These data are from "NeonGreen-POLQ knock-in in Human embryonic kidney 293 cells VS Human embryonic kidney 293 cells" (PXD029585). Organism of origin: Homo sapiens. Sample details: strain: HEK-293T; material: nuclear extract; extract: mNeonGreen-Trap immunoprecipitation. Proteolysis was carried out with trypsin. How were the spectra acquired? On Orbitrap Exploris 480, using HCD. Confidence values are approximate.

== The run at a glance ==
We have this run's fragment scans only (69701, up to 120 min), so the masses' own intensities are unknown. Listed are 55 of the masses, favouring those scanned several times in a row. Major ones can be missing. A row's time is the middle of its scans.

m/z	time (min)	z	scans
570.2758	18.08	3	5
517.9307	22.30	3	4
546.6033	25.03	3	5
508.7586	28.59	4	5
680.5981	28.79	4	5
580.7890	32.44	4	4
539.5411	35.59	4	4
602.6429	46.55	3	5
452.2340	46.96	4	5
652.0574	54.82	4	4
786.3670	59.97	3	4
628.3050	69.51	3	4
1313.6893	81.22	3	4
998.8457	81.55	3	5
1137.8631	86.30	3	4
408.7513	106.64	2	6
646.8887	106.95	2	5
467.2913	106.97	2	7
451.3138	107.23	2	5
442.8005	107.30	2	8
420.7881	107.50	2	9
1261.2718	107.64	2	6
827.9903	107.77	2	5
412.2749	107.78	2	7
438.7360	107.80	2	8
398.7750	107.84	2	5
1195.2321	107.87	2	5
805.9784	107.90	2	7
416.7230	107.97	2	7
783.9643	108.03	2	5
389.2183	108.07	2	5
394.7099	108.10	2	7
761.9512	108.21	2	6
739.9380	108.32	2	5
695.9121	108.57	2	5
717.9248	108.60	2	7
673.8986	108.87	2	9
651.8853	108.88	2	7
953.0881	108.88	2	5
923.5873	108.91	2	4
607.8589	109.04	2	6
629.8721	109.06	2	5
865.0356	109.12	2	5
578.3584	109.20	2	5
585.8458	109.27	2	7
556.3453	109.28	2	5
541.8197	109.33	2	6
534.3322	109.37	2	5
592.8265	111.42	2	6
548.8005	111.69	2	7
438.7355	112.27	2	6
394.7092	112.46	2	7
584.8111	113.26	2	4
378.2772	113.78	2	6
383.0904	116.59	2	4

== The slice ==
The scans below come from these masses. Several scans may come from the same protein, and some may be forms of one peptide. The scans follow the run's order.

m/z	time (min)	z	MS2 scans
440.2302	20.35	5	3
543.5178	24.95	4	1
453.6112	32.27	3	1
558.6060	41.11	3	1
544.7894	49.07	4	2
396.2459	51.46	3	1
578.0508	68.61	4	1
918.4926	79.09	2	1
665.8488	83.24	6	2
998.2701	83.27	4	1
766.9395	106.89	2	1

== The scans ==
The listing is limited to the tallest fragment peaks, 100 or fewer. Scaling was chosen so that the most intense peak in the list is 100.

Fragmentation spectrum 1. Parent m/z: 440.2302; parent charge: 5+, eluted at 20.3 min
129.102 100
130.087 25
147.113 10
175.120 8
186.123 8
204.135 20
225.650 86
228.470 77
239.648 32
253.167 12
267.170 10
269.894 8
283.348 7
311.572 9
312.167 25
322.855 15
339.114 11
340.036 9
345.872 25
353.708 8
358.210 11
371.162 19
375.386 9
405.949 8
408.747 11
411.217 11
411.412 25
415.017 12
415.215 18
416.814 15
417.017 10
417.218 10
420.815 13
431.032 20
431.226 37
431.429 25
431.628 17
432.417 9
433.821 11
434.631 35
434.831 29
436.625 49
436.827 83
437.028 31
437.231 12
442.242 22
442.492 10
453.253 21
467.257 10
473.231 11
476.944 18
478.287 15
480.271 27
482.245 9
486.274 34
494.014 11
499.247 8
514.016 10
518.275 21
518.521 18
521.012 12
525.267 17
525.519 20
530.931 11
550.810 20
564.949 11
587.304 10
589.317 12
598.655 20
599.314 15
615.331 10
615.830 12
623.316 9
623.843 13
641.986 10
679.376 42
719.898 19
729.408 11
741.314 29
Interpreted peaks: nothing assigned
Interpretation: none found

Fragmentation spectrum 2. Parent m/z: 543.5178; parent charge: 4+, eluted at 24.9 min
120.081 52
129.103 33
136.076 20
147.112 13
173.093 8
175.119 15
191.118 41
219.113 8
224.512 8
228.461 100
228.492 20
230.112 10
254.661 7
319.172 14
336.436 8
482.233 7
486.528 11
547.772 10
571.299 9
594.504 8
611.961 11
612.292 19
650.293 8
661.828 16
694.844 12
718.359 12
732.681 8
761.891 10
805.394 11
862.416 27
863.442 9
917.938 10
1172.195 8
Interpreted peaks: F immonium = 120.081, y1-H2O+ = 129.103, y1+ = 147.112, a2+ = 191.118, b2+ = 219.113, int. TQ = 230.112, y9++ = 547.772, y10++ = 612.292, y11++ = 661.828, y12++ = 718.359, y13++ = 761.891, y14++ = 805.394, y15++ = 862.416, y16-NH3++ = 917.938
Interpretation: AFTQNSSLVEHERTHTGEK (confidence 0.99)
Source protein: Zinc finger protein 501 (ZNF501, Q96CX3)

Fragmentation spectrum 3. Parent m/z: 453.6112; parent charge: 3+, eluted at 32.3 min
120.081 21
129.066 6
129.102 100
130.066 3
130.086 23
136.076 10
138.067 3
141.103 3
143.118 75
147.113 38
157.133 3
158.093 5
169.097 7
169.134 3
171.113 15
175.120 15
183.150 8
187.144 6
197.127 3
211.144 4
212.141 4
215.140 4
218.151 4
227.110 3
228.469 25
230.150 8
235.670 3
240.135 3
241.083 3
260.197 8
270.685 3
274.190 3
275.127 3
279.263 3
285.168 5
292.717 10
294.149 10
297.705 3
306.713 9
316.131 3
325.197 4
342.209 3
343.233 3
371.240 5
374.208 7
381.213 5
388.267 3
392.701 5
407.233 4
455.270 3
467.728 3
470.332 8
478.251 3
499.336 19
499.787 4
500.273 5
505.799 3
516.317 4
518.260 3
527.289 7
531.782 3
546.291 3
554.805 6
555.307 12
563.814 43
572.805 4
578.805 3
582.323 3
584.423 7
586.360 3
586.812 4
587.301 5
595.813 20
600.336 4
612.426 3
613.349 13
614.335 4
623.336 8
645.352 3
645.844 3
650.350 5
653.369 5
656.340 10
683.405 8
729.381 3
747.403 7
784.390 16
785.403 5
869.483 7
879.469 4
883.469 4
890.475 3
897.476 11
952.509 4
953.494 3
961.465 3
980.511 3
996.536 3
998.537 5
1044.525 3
Interpreted peaks: y1-H2O+ = 129.102, y1-NH3+ = 130.086, y1+ = 147.113, y2+ = 218.151, b5-H2O++ = 297.705, b5++ = 306.713, y7-CH4SO++ = 342.209, b3+ = 371.240, y7++ = 374.208, b8-H2O++ = 455.270, b4+ = 499.336, b9-H2O++ = 505.799, a5+ = 584.423, y6-CH4SO+ = 586.360, b5+ = 612.426, y6+ = 650.350, y7-CH4SO+ = 683.405, y7+ = 747.403
Interpretation: RTLKIPAM(+15.99)TIAK (confidence 0.99)
Source protein: 60 kDa heat shock protein, mitochondrial (HSPD1, P10809)

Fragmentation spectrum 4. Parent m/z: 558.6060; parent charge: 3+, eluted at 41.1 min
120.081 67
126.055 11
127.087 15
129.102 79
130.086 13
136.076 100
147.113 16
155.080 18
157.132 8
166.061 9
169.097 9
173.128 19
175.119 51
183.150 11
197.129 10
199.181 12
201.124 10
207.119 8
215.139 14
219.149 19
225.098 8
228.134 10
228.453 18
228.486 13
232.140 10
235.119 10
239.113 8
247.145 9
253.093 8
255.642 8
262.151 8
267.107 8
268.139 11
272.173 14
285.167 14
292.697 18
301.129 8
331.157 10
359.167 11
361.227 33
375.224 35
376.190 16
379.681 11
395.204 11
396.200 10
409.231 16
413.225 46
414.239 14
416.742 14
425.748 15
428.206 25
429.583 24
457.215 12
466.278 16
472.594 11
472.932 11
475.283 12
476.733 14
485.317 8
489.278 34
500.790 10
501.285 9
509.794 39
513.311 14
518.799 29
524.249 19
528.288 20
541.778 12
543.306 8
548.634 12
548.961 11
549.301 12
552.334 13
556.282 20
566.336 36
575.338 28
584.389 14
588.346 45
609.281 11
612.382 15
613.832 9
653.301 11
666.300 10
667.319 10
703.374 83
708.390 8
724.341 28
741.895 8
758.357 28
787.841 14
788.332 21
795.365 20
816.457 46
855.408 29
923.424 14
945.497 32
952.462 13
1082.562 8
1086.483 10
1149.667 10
Interpreted peaks: F immonium = 120.081, Y immonium = 136.076, y1+ = 175.119, a2+ = 219.149, b2+ = 247.145, y2+ = 272.173, y3+ = 409.231, y4+ = 524.249, y5+ = 653.301, y6+ = 724.341, y7+ = 795.365, y8+ = 923.424, y9+ = 1086.483
Interpretation: VFLNNYQAAEDHPR (confidence 0.99)
Source protein: Bcl-2-like protein 11 (BCL2L11, O43521)

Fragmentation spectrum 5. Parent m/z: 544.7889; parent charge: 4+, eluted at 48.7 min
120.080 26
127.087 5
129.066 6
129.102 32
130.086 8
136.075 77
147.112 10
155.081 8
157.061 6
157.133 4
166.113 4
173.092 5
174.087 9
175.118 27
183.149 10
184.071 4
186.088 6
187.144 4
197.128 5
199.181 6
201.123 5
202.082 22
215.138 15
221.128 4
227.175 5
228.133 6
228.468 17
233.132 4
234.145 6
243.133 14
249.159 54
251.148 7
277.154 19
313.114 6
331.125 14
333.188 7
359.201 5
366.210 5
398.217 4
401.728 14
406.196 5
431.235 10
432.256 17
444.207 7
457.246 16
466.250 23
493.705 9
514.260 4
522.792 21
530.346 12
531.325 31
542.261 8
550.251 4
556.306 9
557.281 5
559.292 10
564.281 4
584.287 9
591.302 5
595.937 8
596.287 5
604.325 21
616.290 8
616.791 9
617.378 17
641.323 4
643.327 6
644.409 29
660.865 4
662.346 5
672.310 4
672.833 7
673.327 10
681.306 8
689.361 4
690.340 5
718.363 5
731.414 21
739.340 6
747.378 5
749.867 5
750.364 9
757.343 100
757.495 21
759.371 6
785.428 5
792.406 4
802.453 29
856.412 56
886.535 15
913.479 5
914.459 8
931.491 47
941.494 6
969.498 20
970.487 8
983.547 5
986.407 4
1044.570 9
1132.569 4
Interpreted peaks: int. AG = 129.066, Y immonium = 136.075, int. NS-CO = 174.087, y1+ = 175.118, int. NS-H2O = 184.071, int. AN = 186.088, int. NS = 202.082, int. IE-CO = 215.138, int. GAV = 228.133, int. IE = 243.133, int. IY-CO = 249.159, int. IY = 277.154, y7++ = 366.210, y8++ = 401.728, int. YIE = 406.196, y9-H2O++ = 457.246, y9++ = 466.250, b4+ = 514.260, y10++ = 522.792, y5+ = 530.346, y11++ = 604.325, y6+ = 617.378, y12++ = 660.865, y7+ = 731.414, b7-H2O+ = 739.340, b7+ = 757.343, y8-NH3+ = 785.428, y8+ = 802.453, b8+ = 856.412, y9-H2O+ = 913.479, y9-NH3+ = 914.459, y9+ = 931.491, b9+ = 969.498, y10+ = 1044.570, b10+ = 1132.569
Interpretation: ERVEAGDVIYIEANSGAVKR (confidence 0.99)
Source protein: RuvB-like 1 (RUVBL1, Q9Y265)

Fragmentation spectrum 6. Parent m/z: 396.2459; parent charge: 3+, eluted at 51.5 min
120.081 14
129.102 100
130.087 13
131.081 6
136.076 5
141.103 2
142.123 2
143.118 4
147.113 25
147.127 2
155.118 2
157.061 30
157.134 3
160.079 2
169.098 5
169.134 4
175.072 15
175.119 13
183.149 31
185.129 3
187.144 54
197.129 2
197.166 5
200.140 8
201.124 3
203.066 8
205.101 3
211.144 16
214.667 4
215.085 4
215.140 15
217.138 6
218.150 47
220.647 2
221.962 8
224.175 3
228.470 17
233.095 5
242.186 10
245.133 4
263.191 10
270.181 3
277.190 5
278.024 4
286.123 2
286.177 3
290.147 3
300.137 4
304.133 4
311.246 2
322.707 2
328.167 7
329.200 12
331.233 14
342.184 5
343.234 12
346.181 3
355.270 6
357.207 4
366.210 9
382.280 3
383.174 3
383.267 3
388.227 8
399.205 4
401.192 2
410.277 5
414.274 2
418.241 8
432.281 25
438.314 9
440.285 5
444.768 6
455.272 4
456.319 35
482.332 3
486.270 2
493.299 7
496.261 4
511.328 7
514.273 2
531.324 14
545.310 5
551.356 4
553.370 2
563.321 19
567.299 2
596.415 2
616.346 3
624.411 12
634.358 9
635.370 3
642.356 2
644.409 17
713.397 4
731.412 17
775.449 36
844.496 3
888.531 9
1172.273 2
Interpreted peaks: y1-H2O+ = 129.102, y1-NH3+ = 130.087, y1+ = 147.113, a2+ = 187.144, b2-H2O+ = 197.129, y2-H2O+ = 200.140, y2-NH3+ = 201.124, b2+ = 215.140, y2+ = 218.150, b5++ = 277.190, int. AMT-H2O = 286.123, int. TIA = 286.177, int. PAM = 300.137, int. AMT = 304.133, int. MTI-H2O = 328.167, y3+ = 331.233, b3+ = 343.234, int. MTI = 346.181, int. LKI = 355.270, y7-H2O++ = 357.207, y7++ = 366.210, int. KIPA = 410.277, y4-H2O+ = 414.274, y4+ = 432.281, b4+ = 456.319, int. PAMTI = 514.273, y5-H2O+ = 545.310, b5+ = 553.370, y5+ = 563.321, a6+ = 596.415, y6-H2O+ = 616.346, b6+ = 624.411, y6+ = 634.358, y7-H2O+ = 713.397, y7+ = 731.412, y8+ = 844.496
Interpretation: TLKIPAMTIAK (confidence 0.99)
Source protein: 60 kDa heat shock protein, mitochondrial (HSPD1, P10809)

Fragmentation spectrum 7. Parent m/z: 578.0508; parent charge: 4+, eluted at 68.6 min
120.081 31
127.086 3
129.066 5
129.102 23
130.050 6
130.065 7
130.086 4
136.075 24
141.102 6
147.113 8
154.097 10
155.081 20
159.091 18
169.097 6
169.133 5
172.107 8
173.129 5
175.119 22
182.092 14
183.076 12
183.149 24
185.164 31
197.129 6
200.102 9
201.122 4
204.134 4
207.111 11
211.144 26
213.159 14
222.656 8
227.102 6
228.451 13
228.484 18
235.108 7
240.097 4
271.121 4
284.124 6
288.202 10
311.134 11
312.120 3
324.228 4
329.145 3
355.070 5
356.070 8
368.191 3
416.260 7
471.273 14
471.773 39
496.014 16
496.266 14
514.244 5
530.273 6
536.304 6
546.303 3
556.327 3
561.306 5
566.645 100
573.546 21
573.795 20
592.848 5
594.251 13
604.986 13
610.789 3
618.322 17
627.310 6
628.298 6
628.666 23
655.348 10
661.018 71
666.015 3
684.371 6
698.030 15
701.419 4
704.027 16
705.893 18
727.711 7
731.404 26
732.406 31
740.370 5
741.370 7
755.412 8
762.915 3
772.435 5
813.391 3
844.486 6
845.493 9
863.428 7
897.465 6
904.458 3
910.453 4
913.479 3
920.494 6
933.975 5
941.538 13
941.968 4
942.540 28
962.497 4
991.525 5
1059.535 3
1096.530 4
Interpreted peaks: W immonium = 159.091, a2+ = 172.107, y1+ = 175.119, b2-H2O+ = 182.092, b2-NH3+ = 183.076, b2+ = 200.102, y3++ = 222.656, int. PAD = 284.124, b3-H2O+ = 311.134, b3-NH3+ = 312.120, b3+ = 329.145, y16++++ = 496.014, y16++++ 13C = 496.266, int. MRPE = 514.244, y8++ = 536.304, y13+++ = 566.645, prec-H2O++++ = 573.546, prec-NH3++++ = 573.795, y9++ = 592.848, b6-H2O+ = 594.251, y14+++ = 604.986, b11-H2O++ = 610.789, y15+++ = 628.666, y16+++ = 661.018, y5-NH3+ = 684.371, y17+++ = 704.027, y11++ = 705.893, y18+++ = 727.711, y6-NH3+ = 755.412, y6+ = 772.435, y15-NH3++ = 933.975
Interpretation: QAEPADMRPEIWIAQELRR (confidence 0.99)
Source protein: Bcl-2-like protein 11 (BCL2L11, O43521)
Likely co-fragmented peptide: VIPLISDAGLR (2+), giving b2+ = 213.159, y2+ = 288.202, y4+ = 416.260, y6+ = 618.322, y7+ = 731.404, y8+ = 844.486, y9+ = 941.538

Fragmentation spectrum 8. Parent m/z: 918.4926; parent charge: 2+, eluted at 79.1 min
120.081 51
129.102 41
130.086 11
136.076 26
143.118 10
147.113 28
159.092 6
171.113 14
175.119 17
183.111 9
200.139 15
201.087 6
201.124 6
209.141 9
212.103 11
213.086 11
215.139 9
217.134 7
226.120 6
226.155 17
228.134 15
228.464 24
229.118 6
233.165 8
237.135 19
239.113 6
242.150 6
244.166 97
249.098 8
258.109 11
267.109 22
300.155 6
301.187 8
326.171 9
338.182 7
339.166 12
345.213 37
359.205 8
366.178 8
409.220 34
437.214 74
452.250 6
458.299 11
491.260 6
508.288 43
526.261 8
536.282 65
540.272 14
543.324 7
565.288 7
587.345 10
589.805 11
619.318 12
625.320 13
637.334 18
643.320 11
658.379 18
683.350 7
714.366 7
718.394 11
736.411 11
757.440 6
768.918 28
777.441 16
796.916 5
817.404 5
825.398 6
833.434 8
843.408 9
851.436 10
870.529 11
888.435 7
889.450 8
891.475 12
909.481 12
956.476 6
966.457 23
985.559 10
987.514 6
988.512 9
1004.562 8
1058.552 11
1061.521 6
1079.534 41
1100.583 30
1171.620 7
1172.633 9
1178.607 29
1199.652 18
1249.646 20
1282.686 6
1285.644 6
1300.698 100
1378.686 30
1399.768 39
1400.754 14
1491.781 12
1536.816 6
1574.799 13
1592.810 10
Interpreted peaks: y1-H2O+ = 129.102, y1-NH3+ = 130.086, a2+ = 143.118, y1+ = 147.113, b2+ = 171.113, int. VT-H2O = 183.111, int. AE = 201.087, int. VT = 201.124, int. HV-CO = 209.141, int. IT = 215.139, y2-H2O+ = 226.155, int. DL = 229.118, int. HV = 237.135, int. EH-CO = 239.113, y2+ = 244.166, int. EH-H2O = 249.098, int. EH = 267.109, b3+ = 300.155, int. HVT = 338.182, y3+ = 345.213, int. EHV = 366.178, a4+ = 409.220, b4+ = 437.214, y4+ = 458.299, a5+ = 508.288, b5+ = 536.282, b10++ = 540.272, y5+ = 587.345, b11++ = 589.805, b6-H2O+ = 619.318, b12++ = 625.320, b6+ = 637.334, y6+ = 658.379, b7-H2O+ = 718.394, b7+ = 736.411, y7+ = 757.440, y14++ = 768.918, b15++ = 796.916, y15++ = 833.434, b8+ = 851.436, y8+ = 870.529, prec-H2O++ = 909.481, b9+ = 966.457, y9+ = 985.559, b10-H2O+ = 1061.521, b10+ = 1079.534, y10+ = 1100.583, b11+ = 1178.607, y11+ = 1199.652, b12+ = 1249.646, y12-H2O+ = 1282.686, y12+ = 1300.698, b13+ = 1378.686, y13+ = 1399.768, b14+ = 1491.781, y14+ = 1536.816, b15-H2O+ = 1574.799, b15+ = 1592.810
Interpretation: GLEHVTVDDLVAEITPK (confidence 0.99)
Source protein: Transcription and mRNA export factor ENY2 (ENY2, Q9NPA8)

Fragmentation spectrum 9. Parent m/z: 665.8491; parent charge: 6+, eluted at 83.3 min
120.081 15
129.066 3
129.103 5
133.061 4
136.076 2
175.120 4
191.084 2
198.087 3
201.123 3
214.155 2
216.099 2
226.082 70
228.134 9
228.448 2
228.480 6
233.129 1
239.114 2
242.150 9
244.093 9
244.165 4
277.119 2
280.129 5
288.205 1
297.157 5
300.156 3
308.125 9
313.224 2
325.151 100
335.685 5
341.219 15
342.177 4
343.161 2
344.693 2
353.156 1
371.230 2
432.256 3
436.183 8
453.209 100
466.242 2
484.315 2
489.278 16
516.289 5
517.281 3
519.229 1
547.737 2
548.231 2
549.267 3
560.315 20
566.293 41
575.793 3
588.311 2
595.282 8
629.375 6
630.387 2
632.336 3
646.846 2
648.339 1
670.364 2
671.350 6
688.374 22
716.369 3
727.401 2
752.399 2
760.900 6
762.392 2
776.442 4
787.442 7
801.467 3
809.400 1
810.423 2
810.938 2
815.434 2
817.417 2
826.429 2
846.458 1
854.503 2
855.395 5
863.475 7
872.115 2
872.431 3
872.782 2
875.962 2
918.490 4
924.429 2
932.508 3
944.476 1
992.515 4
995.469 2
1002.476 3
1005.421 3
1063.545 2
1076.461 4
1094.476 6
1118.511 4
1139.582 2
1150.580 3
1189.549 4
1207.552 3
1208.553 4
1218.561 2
Interpreted peaks: y1-H2O+ = 129.103, y2+ = 244.165, b3+ = 371.230, b4+ = 484.315, y10++ = 575.793, y11++ = 632.336, b11++ = 646.846, b6+ = 727.401, b13++ = 760.900, y7+ = 801.467, b24+++ = 872.115, y8+ = 932.508, y9+ = 1063.545, y10+ = 1150.580
Interpretation: KEIIQDVTLHDLDVANARPQGGQDILSMMGQLMKPK (confidence 0.90)
Source protein: RuvB-like 1 (RUVBL1, Q9Y265)

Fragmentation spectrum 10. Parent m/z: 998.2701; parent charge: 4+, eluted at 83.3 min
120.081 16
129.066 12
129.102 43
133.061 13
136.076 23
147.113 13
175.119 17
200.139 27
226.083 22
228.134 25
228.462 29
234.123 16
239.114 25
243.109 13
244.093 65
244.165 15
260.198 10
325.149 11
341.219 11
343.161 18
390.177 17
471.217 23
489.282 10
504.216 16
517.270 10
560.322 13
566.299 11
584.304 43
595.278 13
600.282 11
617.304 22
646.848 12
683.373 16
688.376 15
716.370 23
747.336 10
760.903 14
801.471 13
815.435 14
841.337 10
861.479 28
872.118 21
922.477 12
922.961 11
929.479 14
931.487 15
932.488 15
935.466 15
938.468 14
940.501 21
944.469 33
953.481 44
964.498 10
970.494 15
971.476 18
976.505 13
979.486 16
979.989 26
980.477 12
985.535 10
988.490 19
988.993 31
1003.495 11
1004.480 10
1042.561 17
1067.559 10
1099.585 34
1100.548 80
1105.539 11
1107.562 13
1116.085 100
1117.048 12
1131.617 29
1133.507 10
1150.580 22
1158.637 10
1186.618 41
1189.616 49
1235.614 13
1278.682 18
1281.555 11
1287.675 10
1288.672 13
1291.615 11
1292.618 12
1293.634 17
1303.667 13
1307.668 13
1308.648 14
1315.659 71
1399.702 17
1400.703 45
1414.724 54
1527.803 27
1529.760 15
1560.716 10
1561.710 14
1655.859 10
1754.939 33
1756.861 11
Same neutral mass as scan 9, in a different charge state and at about the same time. Shared peaks include that scan's b11++, b13++, b24+++, y2+, y7+, y8+ and y10+.
Interpreted peaks: y1-H2O+ = 129.102, y1+ = 147.113, y2+ = 244.165, b11++ = 646.848, b13++ = 760.903, y7+ = 801.471, b24+++ = 872.118, y17-H2O++ = 922.477, y17-NH3++ = 922.961, b17-H2O++ = 929.479, y17++ = 931.487, y8+ = 932.488, y26+++ = 938.468, y18-NH3++ = 971.476, b27+++ = 976.505, y18++ = 979.989, y10+ = 1150.580, b24++ = 1307.668, b28++ = 1529.760
Interpretation: KEIIQDVTLHDLDVANARPQGGQDILSMMGQLMKPK (confidence 0.90)
Source protein: RuvB-like 1 (RUVBL1, Q9Y265)

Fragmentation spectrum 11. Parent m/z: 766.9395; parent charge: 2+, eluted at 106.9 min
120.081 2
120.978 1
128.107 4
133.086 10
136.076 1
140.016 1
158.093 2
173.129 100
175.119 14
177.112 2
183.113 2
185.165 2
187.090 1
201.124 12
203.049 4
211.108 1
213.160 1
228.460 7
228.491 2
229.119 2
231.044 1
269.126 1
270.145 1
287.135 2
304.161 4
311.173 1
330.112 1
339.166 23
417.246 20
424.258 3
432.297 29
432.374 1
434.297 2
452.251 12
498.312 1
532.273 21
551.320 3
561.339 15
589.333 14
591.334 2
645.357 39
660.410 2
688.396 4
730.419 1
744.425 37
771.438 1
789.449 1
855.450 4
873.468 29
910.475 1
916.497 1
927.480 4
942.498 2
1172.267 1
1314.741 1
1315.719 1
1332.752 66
Interpreted peaks: nothing assigned
Interpretation: none found

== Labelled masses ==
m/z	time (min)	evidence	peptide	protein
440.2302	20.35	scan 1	not assigned	-
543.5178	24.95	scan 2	AFTQNSSLVEHERTHTGEK	ZNF501
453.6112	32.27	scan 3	RTLKIPAM(+15.99)TIAK	HSPD1
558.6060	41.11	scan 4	VFLNNYQAAEDHPR	BCL2L11
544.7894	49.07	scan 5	ERVEAGDVIYIEANSGAVKR	RUVBL1
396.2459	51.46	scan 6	TLKIPAMTIAK	HSPD1
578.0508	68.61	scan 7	QAEPADMRPEIWIAQELRR	BCL2L11
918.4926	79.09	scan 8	GLEHVTVDDLVAEITPK	ENY2
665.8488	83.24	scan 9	KEIIQDVTLHDLDVANARPQGGQDILSMMGQLMKPK	RUVBL1
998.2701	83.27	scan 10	KEIIQDVTLHDLDVANARPQGGQDILSMMGQLMKPK	RUVBL1
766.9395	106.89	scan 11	not assigned	-

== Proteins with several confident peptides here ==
- Scans 3 and 6: 2 peptides of 60 kDa heat shock protein, mitochondrial (HSPD1, P10809). These scans cover residues 470-481 of its 573 residues.
- Scans 4 and 7: 2 peptides of Bcl-2-like protein 11 (BCL2L11, O43521). These scans cover residues 136-154 and 167-180 of its 198 residues.
- Scans 5, 9 and 10: 2 peptides of RuvB-like 1 (RUVBL1, Q9Y265). These scans cover residues 183-202 and 232-267 of its 456 residues.